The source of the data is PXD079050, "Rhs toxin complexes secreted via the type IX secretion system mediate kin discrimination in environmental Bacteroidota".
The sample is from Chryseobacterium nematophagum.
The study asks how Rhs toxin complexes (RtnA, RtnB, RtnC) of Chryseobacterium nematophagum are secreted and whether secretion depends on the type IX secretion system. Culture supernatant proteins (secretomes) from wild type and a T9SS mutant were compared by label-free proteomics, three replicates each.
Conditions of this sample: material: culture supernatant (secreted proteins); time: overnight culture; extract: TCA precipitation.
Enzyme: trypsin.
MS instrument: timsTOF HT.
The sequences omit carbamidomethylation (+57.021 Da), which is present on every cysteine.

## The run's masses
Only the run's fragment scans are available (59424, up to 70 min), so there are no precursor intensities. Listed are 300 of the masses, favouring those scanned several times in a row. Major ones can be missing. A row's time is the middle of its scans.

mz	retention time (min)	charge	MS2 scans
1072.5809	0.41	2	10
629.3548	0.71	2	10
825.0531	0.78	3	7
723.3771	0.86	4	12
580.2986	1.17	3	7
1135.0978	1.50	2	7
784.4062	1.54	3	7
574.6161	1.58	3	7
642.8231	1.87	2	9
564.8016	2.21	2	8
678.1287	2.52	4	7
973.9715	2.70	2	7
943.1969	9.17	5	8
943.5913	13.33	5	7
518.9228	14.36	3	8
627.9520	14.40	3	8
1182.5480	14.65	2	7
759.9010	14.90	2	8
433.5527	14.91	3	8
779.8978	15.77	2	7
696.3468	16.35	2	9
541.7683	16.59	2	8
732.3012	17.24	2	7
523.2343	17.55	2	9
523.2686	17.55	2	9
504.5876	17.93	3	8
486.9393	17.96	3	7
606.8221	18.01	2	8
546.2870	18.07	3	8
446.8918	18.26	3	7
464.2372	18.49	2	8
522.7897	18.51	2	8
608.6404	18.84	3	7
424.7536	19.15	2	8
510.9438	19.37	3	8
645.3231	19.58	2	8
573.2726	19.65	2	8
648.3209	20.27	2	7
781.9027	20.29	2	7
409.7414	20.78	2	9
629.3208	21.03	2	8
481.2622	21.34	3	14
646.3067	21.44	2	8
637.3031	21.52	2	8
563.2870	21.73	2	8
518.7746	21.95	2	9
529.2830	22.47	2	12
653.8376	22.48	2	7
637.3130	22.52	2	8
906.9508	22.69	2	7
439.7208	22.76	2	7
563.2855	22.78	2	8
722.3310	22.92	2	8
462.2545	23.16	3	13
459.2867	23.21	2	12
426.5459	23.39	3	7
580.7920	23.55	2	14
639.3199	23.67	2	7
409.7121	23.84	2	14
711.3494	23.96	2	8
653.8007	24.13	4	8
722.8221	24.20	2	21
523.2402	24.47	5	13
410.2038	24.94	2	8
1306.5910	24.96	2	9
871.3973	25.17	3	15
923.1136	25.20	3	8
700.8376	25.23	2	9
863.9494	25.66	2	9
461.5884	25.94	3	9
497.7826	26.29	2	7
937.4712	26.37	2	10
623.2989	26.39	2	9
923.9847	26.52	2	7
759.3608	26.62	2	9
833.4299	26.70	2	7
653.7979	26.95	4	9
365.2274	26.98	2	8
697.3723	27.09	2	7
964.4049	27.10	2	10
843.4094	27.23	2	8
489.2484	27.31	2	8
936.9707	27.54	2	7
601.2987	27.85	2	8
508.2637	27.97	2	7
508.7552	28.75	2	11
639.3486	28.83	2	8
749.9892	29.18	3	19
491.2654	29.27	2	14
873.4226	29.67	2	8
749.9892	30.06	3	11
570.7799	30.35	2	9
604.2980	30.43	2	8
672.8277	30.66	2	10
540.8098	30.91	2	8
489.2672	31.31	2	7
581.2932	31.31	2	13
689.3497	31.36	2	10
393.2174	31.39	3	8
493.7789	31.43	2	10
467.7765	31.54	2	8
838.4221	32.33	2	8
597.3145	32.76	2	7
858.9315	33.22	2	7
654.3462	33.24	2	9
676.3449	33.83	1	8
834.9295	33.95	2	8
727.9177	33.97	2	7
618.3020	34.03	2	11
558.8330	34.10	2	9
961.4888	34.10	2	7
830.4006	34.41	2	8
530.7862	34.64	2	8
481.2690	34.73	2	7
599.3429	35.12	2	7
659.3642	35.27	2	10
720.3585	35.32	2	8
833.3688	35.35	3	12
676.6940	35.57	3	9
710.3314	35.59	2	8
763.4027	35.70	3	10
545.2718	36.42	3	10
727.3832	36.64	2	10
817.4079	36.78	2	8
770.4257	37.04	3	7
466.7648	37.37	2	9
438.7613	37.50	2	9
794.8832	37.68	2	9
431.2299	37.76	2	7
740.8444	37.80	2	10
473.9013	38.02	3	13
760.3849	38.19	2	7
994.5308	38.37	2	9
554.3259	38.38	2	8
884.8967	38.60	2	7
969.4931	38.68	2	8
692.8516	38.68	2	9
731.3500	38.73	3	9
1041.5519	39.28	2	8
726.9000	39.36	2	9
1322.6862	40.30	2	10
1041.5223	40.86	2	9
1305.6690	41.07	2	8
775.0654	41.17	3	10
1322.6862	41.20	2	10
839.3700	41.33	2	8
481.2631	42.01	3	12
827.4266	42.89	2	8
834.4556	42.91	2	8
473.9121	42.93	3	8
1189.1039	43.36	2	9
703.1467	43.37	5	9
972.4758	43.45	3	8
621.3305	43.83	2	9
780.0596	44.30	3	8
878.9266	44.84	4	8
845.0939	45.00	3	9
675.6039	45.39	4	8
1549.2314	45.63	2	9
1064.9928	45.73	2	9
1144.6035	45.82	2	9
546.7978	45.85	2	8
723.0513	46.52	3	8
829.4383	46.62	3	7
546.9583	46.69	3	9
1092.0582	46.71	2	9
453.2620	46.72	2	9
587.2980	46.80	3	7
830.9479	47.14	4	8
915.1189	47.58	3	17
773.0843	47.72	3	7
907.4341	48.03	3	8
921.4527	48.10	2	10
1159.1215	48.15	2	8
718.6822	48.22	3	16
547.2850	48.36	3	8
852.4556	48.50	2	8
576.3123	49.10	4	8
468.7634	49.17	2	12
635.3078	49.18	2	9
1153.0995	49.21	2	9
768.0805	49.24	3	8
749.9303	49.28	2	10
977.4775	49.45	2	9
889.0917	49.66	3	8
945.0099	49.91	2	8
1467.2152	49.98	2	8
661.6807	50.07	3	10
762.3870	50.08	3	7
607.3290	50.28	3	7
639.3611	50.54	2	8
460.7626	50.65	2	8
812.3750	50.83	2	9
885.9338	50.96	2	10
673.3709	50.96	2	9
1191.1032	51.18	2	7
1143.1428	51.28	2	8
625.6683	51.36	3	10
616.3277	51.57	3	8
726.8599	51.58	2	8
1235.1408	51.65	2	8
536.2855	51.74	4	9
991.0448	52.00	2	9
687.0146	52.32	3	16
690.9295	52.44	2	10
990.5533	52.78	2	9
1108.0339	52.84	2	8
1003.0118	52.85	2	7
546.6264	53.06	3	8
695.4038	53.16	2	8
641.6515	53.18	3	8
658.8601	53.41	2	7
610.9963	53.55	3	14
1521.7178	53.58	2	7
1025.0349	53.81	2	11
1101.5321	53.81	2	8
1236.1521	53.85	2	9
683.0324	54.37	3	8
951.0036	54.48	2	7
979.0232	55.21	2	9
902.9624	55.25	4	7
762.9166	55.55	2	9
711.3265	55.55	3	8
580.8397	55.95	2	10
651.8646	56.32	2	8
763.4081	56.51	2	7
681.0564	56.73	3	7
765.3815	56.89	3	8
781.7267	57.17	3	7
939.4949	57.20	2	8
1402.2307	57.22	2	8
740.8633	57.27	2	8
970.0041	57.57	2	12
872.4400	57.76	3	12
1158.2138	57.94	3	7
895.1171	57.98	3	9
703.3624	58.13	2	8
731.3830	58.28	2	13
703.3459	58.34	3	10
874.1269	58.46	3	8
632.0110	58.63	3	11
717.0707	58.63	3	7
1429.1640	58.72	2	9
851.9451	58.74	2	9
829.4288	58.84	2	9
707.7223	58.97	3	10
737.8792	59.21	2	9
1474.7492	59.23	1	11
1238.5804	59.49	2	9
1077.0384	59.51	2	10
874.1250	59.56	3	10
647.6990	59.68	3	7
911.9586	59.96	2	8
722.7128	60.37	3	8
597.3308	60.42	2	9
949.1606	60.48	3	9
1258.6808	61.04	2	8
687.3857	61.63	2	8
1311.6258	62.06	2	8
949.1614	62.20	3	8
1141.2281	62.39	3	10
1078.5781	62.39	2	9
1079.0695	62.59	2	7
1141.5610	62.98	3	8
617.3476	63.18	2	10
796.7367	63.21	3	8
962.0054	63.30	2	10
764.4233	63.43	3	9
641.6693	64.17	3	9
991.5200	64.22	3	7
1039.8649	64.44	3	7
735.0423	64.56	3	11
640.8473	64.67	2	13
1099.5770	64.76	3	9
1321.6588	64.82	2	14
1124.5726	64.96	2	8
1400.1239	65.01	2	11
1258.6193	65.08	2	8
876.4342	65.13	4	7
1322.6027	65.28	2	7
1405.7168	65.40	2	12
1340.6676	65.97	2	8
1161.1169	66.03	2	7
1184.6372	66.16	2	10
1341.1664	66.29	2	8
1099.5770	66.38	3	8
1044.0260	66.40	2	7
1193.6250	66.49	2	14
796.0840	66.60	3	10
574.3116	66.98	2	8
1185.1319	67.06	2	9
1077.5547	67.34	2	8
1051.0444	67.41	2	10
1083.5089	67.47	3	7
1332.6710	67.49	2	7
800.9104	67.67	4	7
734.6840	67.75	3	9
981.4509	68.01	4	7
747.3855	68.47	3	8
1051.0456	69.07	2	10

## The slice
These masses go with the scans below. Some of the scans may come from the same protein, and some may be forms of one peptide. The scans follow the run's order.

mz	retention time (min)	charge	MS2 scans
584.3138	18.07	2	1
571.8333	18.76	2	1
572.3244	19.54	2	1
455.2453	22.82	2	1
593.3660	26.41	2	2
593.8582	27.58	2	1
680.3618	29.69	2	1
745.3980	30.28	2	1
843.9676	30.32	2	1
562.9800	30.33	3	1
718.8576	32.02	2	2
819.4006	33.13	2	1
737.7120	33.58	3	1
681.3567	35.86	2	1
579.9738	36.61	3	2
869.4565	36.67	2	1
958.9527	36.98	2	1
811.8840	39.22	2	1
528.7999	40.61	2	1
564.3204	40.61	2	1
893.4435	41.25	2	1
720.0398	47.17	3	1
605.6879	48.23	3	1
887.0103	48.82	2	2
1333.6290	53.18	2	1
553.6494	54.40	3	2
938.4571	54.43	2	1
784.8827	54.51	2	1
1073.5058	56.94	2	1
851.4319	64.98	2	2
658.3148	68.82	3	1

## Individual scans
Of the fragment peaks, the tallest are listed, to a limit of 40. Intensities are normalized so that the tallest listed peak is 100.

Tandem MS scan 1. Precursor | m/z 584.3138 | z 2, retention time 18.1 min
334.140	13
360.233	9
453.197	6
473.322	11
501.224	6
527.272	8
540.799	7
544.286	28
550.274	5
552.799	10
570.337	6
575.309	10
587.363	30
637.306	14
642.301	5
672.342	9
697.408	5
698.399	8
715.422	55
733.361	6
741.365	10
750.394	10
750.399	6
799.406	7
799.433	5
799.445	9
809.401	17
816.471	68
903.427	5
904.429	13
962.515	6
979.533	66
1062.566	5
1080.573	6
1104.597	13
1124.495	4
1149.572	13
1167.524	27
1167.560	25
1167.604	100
Ranked matches:
- STYTQNIGKR (0.99)
Source protein: Porin (D1632_03610, A0A3M7LEU6)
Fragment assignments:
360.233	y3+
473.322	y4+
587.363	y5+
715.422	y6+
816.471	y7+
979.533	y8+
1080.573	y9+
540.799	y9++
453.197	b4+
570.337	y5-NH3+
698.399	y6-NH3+
799.445	y7-NH3+
962.515	y8-NH3+
1062.566	y9-H2O+
334.140	b3-H2O+
575.309	precursor-H2O++

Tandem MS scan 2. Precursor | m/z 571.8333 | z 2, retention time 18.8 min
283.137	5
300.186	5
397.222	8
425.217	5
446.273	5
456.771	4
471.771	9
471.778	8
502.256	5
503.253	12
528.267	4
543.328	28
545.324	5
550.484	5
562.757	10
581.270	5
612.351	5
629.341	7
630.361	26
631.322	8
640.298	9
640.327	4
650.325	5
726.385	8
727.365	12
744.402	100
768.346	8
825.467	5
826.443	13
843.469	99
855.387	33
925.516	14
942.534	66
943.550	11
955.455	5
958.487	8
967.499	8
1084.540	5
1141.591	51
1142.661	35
Ranked matches:
- SIVVNSPNGKK (0.99)
Source protein: Tail-specific protease (D1632_02190, A0A3M7LF46)
Fragment assignments:
446.273	y4+
543.328	y5+
630.361	y6+
744.402	y7+
843.469	y8+
942.534	y9+
471.771	y9++
300.186	b3+
612.351	y6-H2O+
726.385	y7-H2O+
727.365	y7-NH3+
825.467	y8-H2O+
826.443	y8-NH3+
925.516	y9-NH3+
1142.661	precursor+
397.222	internal-PNGK

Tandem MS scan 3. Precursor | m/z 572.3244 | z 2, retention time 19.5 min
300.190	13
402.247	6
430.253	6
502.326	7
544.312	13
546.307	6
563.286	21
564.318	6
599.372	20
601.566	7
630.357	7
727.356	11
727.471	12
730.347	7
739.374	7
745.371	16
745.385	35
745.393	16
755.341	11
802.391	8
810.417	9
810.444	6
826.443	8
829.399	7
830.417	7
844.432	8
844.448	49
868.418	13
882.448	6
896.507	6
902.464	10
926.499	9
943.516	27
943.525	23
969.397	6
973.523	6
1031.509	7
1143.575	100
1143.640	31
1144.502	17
Compared with scan 2, this peptide measures about 0.98 Da heavier. Recurring here: scan 2's b3+. Shifted by that mass: that scan's y5+ to 544.312, y7+ to 745.385, y8+ to 844.448, y9+ to 943.525.
Ranked matches:
- SIVVNSPN[Deamidated]GKK (0.50)
- SIVVN[Deamidated]SPNGKK (0.15)
Localization is not certain.
Source protein: Tail-specific protease (D1632_02190, A0A3M7LF46), if the peptide is right
Fragment assignments under the best match:
544.312	y5+
745.385	y7+
844.448	y8+
943.525	y9+
300.190	b3+
826.443	y8-H2O+
926.499	y9-NH3+
1143.640	precursor+

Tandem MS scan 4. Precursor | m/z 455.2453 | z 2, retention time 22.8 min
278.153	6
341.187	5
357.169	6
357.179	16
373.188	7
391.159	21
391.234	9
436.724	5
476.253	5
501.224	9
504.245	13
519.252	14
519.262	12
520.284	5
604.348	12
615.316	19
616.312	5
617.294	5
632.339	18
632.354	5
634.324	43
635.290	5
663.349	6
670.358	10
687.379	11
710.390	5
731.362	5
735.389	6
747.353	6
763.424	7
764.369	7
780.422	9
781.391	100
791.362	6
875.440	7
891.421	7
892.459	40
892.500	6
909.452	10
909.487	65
Ranked matches:
- KFNELMK (0.99)
Source protein: Tail-specific protease (D1632_02190, A0A3M7LF46)
Fragment assignments:
278.153	y2+
391.234	y3+
520.284	y4+
634.324	y5+
781.391	y6+
519.252	b4+
632.339	b5+
616.312	y5-H2O+
617.294	y5-NH3+
764.369	y6-NH3+
373.188	b3-NH3+
615.316	b5-NH3+
604.348	a5+
909.487	precursor+
357.179	internal-NEL
391.159	internal-FNE
504.245	internal-FNEL

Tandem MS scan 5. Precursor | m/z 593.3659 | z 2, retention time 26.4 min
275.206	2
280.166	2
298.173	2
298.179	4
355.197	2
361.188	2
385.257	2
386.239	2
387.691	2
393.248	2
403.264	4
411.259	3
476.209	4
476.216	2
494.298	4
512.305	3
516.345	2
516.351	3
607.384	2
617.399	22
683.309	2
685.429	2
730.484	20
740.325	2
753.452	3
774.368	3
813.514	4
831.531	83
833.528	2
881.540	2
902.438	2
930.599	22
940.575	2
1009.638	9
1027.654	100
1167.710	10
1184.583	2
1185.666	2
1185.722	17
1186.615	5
Ranked matches:
- GTPVTLTIQKK (0.99)
Source protein: Tail-specific protease (D1632_02190, A0A3M7LF46)
Fragment assignments:
275.206	y2+
403.264	y3+
516.351	y4+
617.399	y5+
730.484	y6+
831.531	y7+
930.599	y8+
1027.654	y9+
355.197	b4+
385.257	y3-H2O+
386.239	y3-NH3+
813.514	y7-H2O+
1009.638	y9-H2O+
1185.722	precursor+
280.166	internal-TPV-H2O
298.179	internal-TPV
411.259	internal-PVTL
512.305	internal-PVTLT

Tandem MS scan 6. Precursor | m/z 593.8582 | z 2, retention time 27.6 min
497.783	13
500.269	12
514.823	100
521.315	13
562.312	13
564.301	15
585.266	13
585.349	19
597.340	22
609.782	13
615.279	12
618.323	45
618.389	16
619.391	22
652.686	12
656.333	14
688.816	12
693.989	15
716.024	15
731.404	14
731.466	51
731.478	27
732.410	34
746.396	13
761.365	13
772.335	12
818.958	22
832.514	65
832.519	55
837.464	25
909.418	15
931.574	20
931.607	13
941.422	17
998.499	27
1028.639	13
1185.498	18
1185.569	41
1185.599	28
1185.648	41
Against scan 5, the neutral mass is about 0.98 Da heavier. Moved by the same mass: scan 5's y5+ to 618.389, y6+ to 731.466, y7+ to 832.514, y8+ to 931.574, y9+ to 1028.639.
Ranked matches:
- GTPVTLTIQ[Deamidated]KK (0.85)
Source protein: Tail-specific protease (D1632_02190, A0A3M7LF46)
Fragment assignments:
618.389	y5+
731.466	y6+
832.514	y7+
931.574	y8+
1028.639	y9+
514.823	y9++
585.349	precursor-NH3++

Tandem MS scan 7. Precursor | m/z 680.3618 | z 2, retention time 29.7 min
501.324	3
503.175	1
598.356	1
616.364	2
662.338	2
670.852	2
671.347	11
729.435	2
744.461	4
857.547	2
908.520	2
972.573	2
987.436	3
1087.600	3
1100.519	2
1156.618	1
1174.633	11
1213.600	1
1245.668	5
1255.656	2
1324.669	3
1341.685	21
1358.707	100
Ranked matches:
- NASDDIKNEIIK (0.99)
Source protein: Tail-specific protease (D1632_02190, A0A3M7LF46)
Fragment assignments:
616.364	y5+
744.461	y6+
857.547	y7+
972.573	y8+
1087.600	y9+
1174.633	y10+
1245.668	y11+
503.175	b5+
987.436	b9+
1100.519	b10+
1213.600	b11+
598.356	y5-H2O+
1156.618	y10-H2O+
671.347	precursor-H2O++

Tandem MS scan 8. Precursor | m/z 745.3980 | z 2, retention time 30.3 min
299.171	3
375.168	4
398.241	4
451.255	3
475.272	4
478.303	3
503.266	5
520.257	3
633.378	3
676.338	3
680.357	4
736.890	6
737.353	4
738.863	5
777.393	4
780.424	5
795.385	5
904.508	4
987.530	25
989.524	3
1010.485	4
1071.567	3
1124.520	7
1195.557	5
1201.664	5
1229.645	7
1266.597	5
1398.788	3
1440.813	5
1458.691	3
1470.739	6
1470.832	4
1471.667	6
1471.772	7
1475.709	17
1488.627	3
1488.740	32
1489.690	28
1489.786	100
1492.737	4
Ranked matches:
- KCTLPLTGVNCVK (0.90)
Source protein: CoA transferase subunit B (D1631_12930, A0A3M7TGR5)
Fragment assignments:
520.257	y4+
777.393	y7+
987.530	y9+
1201.664	y11+
503.266	b4+
475.272	a4+
736.890	precursor-NH3++
1489.786	precursor+

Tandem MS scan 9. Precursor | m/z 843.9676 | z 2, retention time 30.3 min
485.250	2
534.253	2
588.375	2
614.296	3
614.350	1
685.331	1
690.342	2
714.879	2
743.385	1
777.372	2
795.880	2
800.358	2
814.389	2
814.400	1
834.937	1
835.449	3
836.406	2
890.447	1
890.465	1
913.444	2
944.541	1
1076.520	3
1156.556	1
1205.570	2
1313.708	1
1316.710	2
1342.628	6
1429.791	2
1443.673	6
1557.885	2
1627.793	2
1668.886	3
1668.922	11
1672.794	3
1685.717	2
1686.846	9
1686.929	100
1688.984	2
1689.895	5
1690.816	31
Ranked matches:
- EKLDKEENITLNLK (0.90)
Source protein: Tail-specific protease (D1632_02190, A0A3M7LF46)
Fragment assignments:
588.375	y5+
944.541	y8+
1316.710	y11+
1429.791	y12+
1557.885	y13+
614.350	b5+
743.385	b6+
1313.708	b11+
835.449	precursor-NH3++
1686.929	precursor+

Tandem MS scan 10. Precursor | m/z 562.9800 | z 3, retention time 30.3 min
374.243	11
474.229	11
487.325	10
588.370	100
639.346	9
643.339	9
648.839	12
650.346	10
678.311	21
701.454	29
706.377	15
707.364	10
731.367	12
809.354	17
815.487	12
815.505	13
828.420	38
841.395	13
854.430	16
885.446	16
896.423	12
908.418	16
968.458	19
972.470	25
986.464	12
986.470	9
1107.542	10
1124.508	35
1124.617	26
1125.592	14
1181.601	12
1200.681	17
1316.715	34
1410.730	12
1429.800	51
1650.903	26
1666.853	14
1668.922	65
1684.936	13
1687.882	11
Same neutral mass as scan 9, in a different charge state and at about the same time. The peaks in common include that scan's y5+, y11+ and y12+.
Ranked matches:
- EKLDKEENITLNLK (0.99)
Source protein: Tail-specific protease (D1632_02190, A0A3M7LF46)
Fragment assignments:
374.243	y3+
487.325	y4+
588.370	y5+
701.454	y6+
815.505	y7+
1316.715	y11+
1429.800	y12+
986.470	b8+
650.346	y11-NH3++
854.430	b7-H2O+
968.458	b8-H2O+
648.839	b11-NH3++
1410.730	b12-NH3+

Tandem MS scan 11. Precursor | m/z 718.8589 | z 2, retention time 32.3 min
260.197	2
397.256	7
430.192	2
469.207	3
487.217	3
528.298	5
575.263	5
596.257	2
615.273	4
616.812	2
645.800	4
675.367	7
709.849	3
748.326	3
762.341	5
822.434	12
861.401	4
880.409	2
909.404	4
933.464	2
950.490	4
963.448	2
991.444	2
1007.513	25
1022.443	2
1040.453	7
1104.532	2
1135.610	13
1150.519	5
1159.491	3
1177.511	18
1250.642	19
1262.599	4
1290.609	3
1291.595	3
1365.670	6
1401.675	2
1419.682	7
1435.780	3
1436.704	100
Ranked matches: no confident match

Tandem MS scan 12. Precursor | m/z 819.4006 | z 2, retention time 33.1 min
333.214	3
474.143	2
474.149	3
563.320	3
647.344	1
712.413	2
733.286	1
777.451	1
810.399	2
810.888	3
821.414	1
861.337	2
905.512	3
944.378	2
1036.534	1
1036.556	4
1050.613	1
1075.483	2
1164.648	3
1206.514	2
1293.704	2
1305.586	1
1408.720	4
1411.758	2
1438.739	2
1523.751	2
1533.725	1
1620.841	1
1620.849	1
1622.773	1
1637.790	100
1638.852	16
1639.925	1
Ranked matches:
- NDDEKMQTIMVSVK (0.99)
Source protein: Tail-specific protease (D1632_02190, A0A3M7LF46)
Fragment assignments:
333.214	y3+
563.320	y5+
777.451	y7+
905.512	y8+
1036.556	y9+
1164.648	y10+
1293.704	y11+
647.344	y11++
1408.720	y12+
1523.751	y13+
474.149	b4+
733.286	b6+
861.337	b7+
1075.483	b9+
1206.514	b10+
1305.586	b11+
944.378	b8-H2O+
810.399	precursor-H2O++
810.888	precursor-NH3++
1637.790	precursor+

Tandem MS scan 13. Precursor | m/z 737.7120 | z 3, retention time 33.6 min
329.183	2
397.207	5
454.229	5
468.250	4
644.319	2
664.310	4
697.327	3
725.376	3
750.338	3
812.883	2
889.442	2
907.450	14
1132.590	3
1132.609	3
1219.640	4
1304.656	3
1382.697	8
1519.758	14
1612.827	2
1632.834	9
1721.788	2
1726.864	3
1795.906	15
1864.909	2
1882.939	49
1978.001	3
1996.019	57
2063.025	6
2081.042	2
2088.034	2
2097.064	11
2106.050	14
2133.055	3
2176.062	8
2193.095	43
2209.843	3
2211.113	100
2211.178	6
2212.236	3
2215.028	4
Ranked matches:
- NTLSYLHYSPKPINDAYSK (0.99)
Source protein: Tail-specific protease (D1632_02190, A0A3M7LF46)
Fragment assignments:
397.207	y3+
468.250	y4+
697.327	y6+
907.450	y8+
454.229	y8++
1132.609	y10+
1219.640	y11+
1382.697	y12+
1519.758	y13+
1632.834	y14+
1795.906	y15+
1882.939	y16+
1996.019	y17+
2097.064	y18+
329.183	b3+
1304.656	b11+
1978.001	b17+
889.442	y8-H2O+
1864.909	y16-H2O+
644.319	b11-NH3++
1726.864	b15-NH3+
2211.113	precursor+

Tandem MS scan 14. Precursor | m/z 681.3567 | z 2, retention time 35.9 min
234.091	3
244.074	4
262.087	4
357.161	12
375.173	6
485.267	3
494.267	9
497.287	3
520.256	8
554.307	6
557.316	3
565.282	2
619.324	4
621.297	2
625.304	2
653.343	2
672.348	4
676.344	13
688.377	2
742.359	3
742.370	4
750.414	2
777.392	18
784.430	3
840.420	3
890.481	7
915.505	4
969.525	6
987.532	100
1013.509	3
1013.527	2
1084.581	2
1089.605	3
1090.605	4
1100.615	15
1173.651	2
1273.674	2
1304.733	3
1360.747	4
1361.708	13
Against scan 8, this peptide measures about 128.08 Da lighter. Recurring here: scan 8's y4+, y7+ and y9+. Moved by the same mass: that scan's b4+ to 375.173 (b3+ here).
Ranked matches:
- CTLPLTGVNCVK (0.99)
Source protein: CoA transferase subunit B (D1631_12930, A0A3M7TGR5)
Fragment assignments:
520.256	y4+
619.324	y5+
676.344	y6+
777.392	y7+
890.481	y8+
987.532	y9+
494.267	y9++
1100.615	y10+
262.087	b2+
375.173	b3+
969.525	y9-H2O+
485.267	y9-H2O++
244.074	b2-H2O+
357.161	b3-H2O+
234.091	a2+
672.348	precursor-H2O++

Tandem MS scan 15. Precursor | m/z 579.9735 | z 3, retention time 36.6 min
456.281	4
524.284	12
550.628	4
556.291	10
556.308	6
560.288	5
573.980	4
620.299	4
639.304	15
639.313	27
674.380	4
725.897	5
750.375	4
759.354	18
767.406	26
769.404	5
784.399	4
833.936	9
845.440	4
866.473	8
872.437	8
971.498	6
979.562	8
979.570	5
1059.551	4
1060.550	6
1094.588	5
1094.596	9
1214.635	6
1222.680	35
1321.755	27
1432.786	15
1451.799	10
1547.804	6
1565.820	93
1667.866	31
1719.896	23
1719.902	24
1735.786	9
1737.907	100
Ranked matches:
- ATDEVKDLVKDTFTR (0.99)
Source protein: Tail-specific protease (D1632_02190, A0A3M7LF46)
Fragment assignments:
524.284	y4+
639.313	y5+
767.406	y6+
866.473	y7+
979.562	y8+
1094.588	y9+
1222.680	y10+
1321.755	y11+
725.897	y12++
1565.820	y13+
833.936	y14++
556.291	y14+++
759.354	b7+
872.437	b8+
971.498	b9+
1214.635	b11+
750.375	y6-NH3+
1432.786	y12-H2O+
1547.804	y13-H2O+
1737.907	precursor+
456.281	internal-VKDL

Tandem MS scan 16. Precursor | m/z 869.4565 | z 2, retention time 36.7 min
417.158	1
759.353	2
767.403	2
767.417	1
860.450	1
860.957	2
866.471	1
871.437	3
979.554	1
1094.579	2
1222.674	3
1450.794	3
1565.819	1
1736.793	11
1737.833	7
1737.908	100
Same neutral mass as scan 15, at another charge and at about the same time. The peaks in common include scan 15's b7+, y6+, y7+, y8+, y9+, y10+ and y13+.
Ranked matches:
- ATDEVKDLVKDTFTR (0.90)
Source protein: Tail-specific protease (D1632_02190, A0A3M7LF46)
Fragment assignments:
767.403	y6+
866.471	y7+
979.554	y8+
1094.579	y9+
1222.674	y10+
1450.794	y12+
1565.819	y13+
417.158	b4+
759.353	b7+
860.450	precursor-H2O++
1737.908	precursor+
860.957	precursor-H2O++ 13C

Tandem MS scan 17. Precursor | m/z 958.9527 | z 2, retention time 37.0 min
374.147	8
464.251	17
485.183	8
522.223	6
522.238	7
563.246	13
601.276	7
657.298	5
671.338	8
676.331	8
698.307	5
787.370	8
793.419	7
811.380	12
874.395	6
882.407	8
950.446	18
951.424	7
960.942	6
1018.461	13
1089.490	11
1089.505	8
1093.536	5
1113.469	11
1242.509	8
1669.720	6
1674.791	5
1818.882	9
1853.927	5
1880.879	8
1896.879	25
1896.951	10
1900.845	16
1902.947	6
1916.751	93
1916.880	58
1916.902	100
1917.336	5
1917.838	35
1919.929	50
Ranked matches:
- QNMQVNLAGSSSQFSYR (0.90)
Source protein: Porin (D1632_03610, A0A3M7LEU6)
Fragment assignments:
787.370	y6+
874.395	y7+
1018.461	y9+
1089.490	y10+
1674.791	y15+
374.147	b3+
601.276	b5+
485.183	b4-NH3+
811.380	b7-NH3+
882.407	b8-NH3+
950.446	precursor-NH3++
1916.880	precursor+
Looks chimeric with: TFNAEIESEDDSFTNAK, 2+, precursor 959.43. Ions: b5+ 563.246, b6+ 676.331, y10+ 1113.469, y11+ 1242.509, y15+ 1669.720

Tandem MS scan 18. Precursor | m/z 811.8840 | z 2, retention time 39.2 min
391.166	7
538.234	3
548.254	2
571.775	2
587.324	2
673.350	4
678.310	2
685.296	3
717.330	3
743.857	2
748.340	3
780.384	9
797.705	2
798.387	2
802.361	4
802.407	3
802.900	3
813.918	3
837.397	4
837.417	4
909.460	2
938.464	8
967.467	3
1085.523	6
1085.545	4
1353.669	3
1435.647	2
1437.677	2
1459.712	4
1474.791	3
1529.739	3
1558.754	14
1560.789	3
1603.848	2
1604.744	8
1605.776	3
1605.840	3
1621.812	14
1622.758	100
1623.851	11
Ranked matches:
- M[Oxidation]KDFFTYAEIGER (0.90)
Source protein: Tail-specific protease (D1632_02190, A0A3M7LF46)
Fragment assignments:
837.417	y7+
938.464	y8+
1085.523	y9+
391.166	b3+
538.234	b4+
685.296	b5+
1622.758	precursor+

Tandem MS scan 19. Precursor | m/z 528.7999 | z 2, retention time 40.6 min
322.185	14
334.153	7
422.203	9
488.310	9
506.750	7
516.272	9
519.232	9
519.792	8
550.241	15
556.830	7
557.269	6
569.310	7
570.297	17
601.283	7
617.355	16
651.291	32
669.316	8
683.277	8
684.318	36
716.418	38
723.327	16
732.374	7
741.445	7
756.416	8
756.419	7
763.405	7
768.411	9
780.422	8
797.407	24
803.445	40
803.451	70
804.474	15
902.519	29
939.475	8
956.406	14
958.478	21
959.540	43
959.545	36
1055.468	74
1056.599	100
Ranked matches:
- PGVSVEDIIK (0.99)
Source protein: CoA transferase subunit B (D1631_12930, A0A3M7TGR5)
Fragment assignments:
488.310	y4+
617.355	y5+
716.418	y6+
803.451	y7+
902.519	y8+
959.540	y9+
684.318	b7+
797.407	b8+
519.792	precursor-H2O++
1056.599	precursor+

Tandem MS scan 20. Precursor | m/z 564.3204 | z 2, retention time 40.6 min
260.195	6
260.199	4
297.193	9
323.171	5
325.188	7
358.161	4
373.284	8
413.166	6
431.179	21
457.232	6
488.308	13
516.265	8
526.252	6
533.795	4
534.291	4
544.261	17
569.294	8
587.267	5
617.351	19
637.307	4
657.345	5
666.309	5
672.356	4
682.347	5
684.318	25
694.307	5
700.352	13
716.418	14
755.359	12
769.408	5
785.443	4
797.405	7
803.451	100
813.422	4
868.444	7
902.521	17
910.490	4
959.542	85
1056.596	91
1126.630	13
Compared with scan 19, this peptide measures about 71.04 Da heavier. Shared peaks include that scan's y4+, y5+, y6+, y7+, y8+ and y9+. Moved by the same mass: that scan's b7+ to 755.359 (b8+ here), b8+ to 868.444 (b9+ here).
Ranked matches:
- APGVSVEDIIK (0.99)
Source protein: CoA transferase subunit B (D1631_12930, A0A3M7TGR5)
Fragment assignments:
260.195	y2+
373.284	y3+
488.308	y4+
617.351	y5+
716.418	y6+
803.451	y7+
902.521	y8+
959.542	y9+
1056.596	y10+
325.188	b4+
755.359	b8+
868.444	b9+
785.443	y7-H2O+
297.193	a4+
358.161	internal-EDI
431.179	internal-SVED
457.232	internal-VEDI
569.294	internal-PGVSVE

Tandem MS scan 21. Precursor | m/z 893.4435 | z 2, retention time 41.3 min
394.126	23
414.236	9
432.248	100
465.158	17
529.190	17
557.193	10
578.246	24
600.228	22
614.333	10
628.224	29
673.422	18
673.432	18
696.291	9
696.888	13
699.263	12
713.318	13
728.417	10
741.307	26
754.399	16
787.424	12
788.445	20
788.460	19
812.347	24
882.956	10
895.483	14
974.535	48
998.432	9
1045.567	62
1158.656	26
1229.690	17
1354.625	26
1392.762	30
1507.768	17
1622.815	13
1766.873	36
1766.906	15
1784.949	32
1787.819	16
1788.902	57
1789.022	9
Ranked matches:
- YDDYALAWDKIPSTK (0.99)
Source protein: Tail-specific protease (D1632_02190, A0A3M7LF46)
Fragment assignments:
432.248	y4+
673.422	y6+
788.445	y7+
974.535	y8+
1045.567	y9+
1158.656	y10+
1229.690	y11+
1392.762	y12+
696.888	y12++
1507.768	y13+
754.399	y13++
1622.815	y14+
394.126	b3+
557.193	b4+
628.224	b5+
741.307	b6+
812.347	b7+
998.432	b8+
1354.625	b11+
414.236	y4-H2O+
600.228	a5+
713.318	a6+

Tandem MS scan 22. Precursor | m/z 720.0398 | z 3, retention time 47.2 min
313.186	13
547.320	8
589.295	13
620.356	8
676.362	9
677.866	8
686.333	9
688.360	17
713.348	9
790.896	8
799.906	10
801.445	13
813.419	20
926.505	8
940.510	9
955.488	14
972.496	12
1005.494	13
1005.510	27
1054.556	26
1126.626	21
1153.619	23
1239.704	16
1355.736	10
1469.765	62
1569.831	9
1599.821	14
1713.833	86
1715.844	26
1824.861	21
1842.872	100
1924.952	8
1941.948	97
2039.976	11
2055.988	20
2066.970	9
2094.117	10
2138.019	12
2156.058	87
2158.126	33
Ranked matches:
- SKPKDDAVNVVGM[Oxidation]LVDEAVR (0.90)
Source protein: Tail-specific protease (D1632_02190, A0A3M7LF46)
Fragment assignments:
589.295	y5+
688.360	y6+
801.445	y7+
1005.510	y9+
313.186	b3+
955.488	b9+
1054.556	b10+
1153.619	b11+
1569.831	b15+
1469.765	y14-H2O+
1924.952	y18-H2O+
2158.126	precursor+

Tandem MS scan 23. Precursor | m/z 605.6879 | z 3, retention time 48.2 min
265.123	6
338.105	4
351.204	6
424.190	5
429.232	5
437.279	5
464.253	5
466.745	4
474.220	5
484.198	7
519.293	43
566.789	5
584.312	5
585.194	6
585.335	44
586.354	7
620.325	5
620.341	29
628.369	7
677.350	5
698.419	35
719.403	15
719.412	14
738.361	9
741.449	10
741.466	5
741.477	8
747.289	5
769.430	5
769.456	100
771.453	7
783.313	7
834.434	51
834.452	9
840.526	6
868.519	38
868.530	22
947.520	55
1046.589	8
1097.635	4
Ranked matches:
- RVVTELAVLDVTPAGFK (0.99)
Source protein: CoA transferase subunit B (D1631_12930, A0A3M7TGR5)
Fragment assignments:
351.204	y3+
519.293	y5+
620.341	y6+
719.412	y7+
834.434	y8+
947.520	y9+
1046.589	y10+
585.335	b5+
698.419	b6+
769.456	b7+
868.530	b8+
741.466	a7+
840.526	a8+
429.232	internal-VVTE

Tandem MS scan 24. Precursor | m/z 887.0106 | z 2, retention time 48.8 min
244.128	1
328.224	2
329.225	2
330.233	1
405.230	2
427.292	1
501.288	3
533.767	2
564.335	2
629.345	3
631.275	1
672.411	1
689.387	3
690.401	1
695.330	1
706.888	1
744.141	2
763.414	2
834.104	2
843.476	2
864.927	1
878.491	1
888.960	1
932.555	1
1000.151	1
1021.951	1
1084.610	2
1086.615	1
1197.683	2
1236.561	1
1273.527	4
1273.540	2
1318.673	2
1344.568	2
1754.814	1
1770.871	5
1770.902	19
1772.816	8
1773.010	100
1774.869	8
Ranked matches:
- KGNLYLGALTIGAPAWK (0.90)
Source protein: Tail-specific protease (D1632_02190, A0A3M7LF46)
Fragment assignments:
501.288	y4+
629.345	y6+
843.476	y8+
1084.610	y11+
1197.683	y12+
689.387	b6+
564.335	b11-NH3++
878.491	precursor-NH3++
1773.010	precursor+

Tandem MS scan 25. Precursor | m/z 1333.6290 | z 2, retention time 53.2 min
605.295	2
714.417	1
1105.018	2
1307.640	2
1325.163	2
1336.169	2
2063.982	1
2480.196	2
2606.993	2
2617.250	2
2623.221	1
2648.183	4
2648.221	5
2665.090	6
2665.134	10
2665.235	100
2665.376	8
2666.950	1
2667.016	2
Ranked matches:
- GESIAFPYDTNSMQFTYNGSPLVK (0.60)
Source protein: Thiol-activated cytolysin (D1632_04095, A0A3M7LHV7), if the peptide is right
Fragment assignments:
714.417	y7+
1105.018	y19++
2480.196	y22+
605.295	b6+

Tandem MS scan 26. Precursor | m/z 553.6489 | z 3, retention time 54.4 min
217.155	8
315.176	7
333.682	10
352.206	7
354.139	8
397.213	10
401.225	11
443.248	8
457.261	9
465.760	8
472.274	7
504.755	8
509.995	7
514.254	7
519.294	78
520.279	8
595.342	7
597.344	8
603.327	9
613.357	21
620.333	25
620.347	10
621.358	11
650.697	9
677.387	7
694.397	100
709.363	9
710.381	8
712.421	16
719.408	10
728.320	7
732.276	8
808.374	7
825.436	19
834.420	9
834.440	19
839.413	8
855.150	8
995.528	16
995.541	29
Relative to scan 23, the neutral mass is about 156.12 Da lighter. The peaks in common include scan 23's y5+, y6+, y7+ and y8+. Shifted by that mass: scan 23's b8+ to 712.421 (b7+ here).
Ranked matches:
- VVTELAVLDVTPAGFK (0.90)
Source protein: CoA transferase subunit B (D1631_12930, A0A3M7TGR5)
Fragment assignments:
519.294	y5+
620.347	y6+
719.408	y7+
834.440	y8+
613.357	b6+
712.421	b7+
595.342	b6-H2O+
443.248	internal-VTEL

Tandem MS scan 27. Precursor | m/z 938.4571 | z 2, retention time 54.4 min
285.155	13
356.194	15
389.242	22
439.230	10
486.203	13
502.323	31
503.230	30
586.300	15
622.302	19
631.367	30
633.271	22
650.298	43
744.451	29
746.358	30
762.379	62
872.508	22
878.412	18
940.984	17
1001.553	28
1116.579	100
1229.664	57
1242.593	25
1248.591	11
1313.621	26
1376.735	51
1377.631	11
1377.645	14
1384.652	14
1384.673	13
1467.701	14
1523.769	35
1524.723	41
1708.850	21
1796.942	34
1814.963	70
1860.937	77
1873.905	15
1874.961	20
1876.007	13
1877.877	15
Ranked matches: no reliable match

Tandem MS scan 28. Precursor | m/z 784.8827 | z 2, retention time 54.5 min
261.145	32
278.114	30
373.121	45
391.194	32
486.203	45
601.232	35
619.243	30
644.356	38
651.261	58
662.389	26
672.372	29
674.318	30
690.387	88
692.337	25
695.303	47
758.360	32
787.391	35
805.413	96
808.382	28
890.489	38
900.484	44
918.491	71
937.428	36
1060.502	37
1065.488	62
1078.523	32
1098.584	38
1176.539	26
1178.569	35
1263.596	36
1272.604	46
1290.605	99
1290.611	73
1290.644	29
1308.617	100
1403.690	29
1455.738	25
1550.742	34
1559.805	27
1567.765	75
Ranked matches:
- YNILQEIESMNSK (0.99)
Source protein: Tail-specific protease (D1632_02190, A0A3M7LF46)
Fragment assignments:
695.303	y6+
808.382	y7+
937.428	y8+
1065.488	y9+
1178.569	y10+
278.114	b2+
391.194	b3+

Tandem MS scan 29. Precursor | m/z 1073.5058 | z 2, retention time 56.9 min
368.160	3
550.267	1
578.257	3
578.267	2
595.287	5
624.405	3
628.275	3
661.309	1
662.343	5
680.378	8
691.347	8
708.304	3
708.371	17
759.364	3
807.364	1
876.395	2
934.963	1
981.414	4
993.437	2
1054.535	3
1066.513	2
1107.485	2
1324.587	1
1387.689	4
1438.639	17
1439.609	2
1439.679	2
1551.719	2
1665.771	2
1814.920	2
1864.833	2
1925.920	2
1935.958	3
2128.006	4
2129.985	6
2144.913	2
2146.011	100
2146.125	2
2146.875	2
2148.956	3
Ranked matches:
- YGFINLPSFNADFENANGR (0.90)
Source protein: Tail-specific protease (D1632_02190, A0A3M7LF46)
Fragment assignments:
807.364	y7+
993.437	y9+
1107.485	y10+
1438.639	y13+
1551.719	y14+
1665.771	y15+
1925.920	y17+
368.160	b3+
595.287	b5+
708.371	b6+
578.257	b5-NH3+
691.347	b6-NH3+
680.378	a6+
2146.011	precursor+

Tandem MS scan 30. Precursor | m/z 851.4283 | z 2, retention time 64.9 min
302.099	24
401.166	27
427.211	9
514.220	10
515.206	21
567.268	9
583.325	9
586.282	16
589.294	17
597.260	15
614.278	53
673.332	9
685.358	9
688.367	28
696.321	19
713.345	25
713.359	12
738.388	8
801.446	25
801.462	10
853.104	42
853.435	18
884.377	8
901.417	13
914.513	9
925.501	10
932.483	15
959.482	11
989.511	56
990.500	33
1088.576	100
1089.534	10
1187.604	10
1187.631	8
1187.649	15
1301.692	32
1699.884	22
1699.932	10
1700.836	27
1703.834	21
Against scan 22, this peptide measures about 456.26 Da lighter. Recurring here: that scan's y5+, y6+ and y7+.
Ranked matches:
- DDAVNVVGMLVDEAVR (0.99)
Source protein: Tail-specific protease (D1632_02190, A0A3M7LF46)
Fragment assignments:
589.294	y5+
688.367	y6+
801.446	y7+
932.483	y8+
989.511	y9+
1088.576	y10+
1187.649	y11+
1301.692	y12+
302.099	b3+
401.166	b4+
515.206	b5+
614.278	b6+
713.345	b7+
901.417	b9+
597.260	b6-NH3+
696.321	b7-NH3+
884.377	b9-NH3+
586.282	a6+

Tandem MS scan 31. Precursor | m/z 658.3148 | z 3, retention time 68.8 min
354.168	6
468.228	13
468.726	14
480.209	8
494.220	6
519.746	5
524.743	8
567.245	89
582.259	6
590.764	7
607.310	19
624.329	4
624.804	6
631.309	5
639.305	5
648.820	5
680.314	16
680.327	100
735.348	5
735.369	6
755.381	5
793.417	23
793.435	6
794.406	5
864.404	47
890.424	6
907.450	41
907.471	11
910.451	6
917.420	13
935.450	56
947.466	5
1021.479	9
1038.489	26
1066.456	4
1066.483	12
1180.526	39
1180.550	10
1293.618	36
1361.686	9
Ranked matches:
- KDSYLQEAMNIISDMSK (0.99)
Source protein: Tail-specific protease (D1632_02190, A0A3M7LF46)
Fragment assignments:
480.209	y4+
567.245	y5+
680.327	y6+
793.417	y7+
907.450	y8+
1038.489	y9+
519.746	y9++
494.220	b4+
607.310	b5+
735.369	b6+
864.404	b7+
935.450	b8+
468.228	b8++
1066.483	b9+
1180.526	b10+
590.764	b10++
1293.618	b11+
890.424	y8-NH3+
1021.479	y9-NH3+
917.420	b8-H2O+
524.743	b9-H2O++
582.259	b10-NH3++
468.726	b8++ 13C

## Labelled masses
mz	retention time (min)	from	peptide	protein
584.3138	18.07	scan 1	STYTQNIGKR	Porin (A0A3M7LEU6)
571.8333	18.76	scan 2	SIVVNSPNGKK	Tail-specific protease (A0A3M7LF46)
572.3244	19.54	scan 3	SIVVNSPN[Deamidated]GKK (uncertain)	Tail-specific protease (A0A3M7LF46), if the peptide is right
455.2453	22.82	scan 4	KFNELMK	Tail-specific protease (A0A3M7LF46)
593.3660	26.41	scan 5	GTPVTLTIQKK	Tail-specific protease (A0A3M7LF46)
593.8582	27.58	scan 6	GTPVTLTIQ[Deamidated]KK	Tail-specific protease (A0A3M7LF46)
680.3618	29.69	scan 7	NASDDIKNEIIK	Tail-specific protease (A0A3M7LF46)
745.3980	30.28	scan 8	KCTLPLTGVNCVK	CoA transferase subunit B (A0A3M7TGR5)
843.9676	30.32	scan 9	EKLDKEENITLNLK	Tail-specific protease (A0A3M7LF46)
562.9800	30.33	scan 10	EKLDKEENITLNLK	Tail-specific protease (A0A3M7LF46)
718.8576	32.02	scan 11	no label	-
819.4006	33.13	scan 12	NDDEKMQTIMVSVK	Tail-specific protease (A0A3M7LF46)
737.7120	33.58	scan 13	NTLSYLHYSPKPINDAYSK	Tail-specific protease (A0A3M7LF46)
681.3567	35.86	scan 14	CTLPLTGVNCVK	CoA transferase subunit B (A0A3M7TGR5)
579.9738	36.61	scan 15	ATDEVKDLVKDTFTR	Tail-specific protease (A0A3M7LF46)
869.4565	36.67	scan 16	ATDEVKDLVKDTFTR	Tail-specific protease (A0A3M7LF46)
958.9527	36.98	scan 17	QNMQVNLAGSSSQFSYR	Porin (A0A3M7LEU6)
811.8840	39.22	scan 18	M[Oxidation]KDFFTYAEIGER	Tail-specific protease (A0A3M7LF46)
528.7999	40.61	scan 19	PGVSVEDIIK	CoA transferase subunit B (A0A3M7TGR5)
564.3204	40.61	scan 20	APGVSVEDIIK	CoA transferase subunit B (A0A3M7TGR5)
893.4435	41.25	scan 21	YDDYALAWDKIPSTK	Tail-specific protease (A0A3M7LF46)
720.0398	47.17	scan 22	SKPKDDAVNVVGM[Oxidation]LVDEAVR	Tail-specific protease (A0A3M7LF46)
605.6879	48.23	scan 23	RVVTELAVLDVTPAGFK	CoA transferase subunit B (A0A3M7TGR5)
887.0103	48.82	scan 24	KGNLYLGALTIGAPAWK	Tail-specific protease (A0A3M7LF46)
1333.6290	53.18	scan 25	GESIAFPYDTNSMQFTYNGSPLVK (uncertain)	Thiol-activated cytolysin (A0A3M7LHV7), if the peptide is right
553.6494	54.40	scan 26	VVTELAVLDVTPAGFK	CoA transferase subunit B (A0A3M7TGR5)
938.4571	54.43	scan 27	no label	-
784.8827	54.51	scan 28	YNILQEIESMNSK	Tail-specific protease (A0A3M7LF46)
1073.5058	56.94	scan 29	YGFINLPSFNADFENANGR	Tail-specific protease (A0A3M7LF46)
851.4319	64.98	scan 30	DDAVNVVGMLVDEAVR	Tail-specific protease (A0A3M7LF46)
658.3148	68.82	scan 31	KDSYLQEAMNIISDMSK	Tail-specific protease (A0A3M7LF46)

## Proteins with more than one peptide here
- Scans 1 and 17: 2 peptides of Porin (D1632_03610, A0A3M7LEU6). These scans cover residues 157-166 and 241-257 of its 645 residues.
- Scans 2, 4, 5, 6, 7, 9, 10, 12, 13, 15, 16, 18, 21, 22, 24, 28, 29, 30 and 31: 16 peptides of Tail-specific protease (D1632_02190, A0A3M7LF46). These scans cover residues 28-60, 164-176, 210-224, 279-295, 310-329, 336-346, 369-410, 557-584, 621-641 and 691-707 of its 709 residues. Scan 3 may belong here too.
- Scans 8, 14, 19, 20, 23 and 26: 6 peptides of CoA transferase subunit B (D1631_12930, A0A3M7TGR5). These scans cover residues 156-185 and 190-200 of its 217 residues.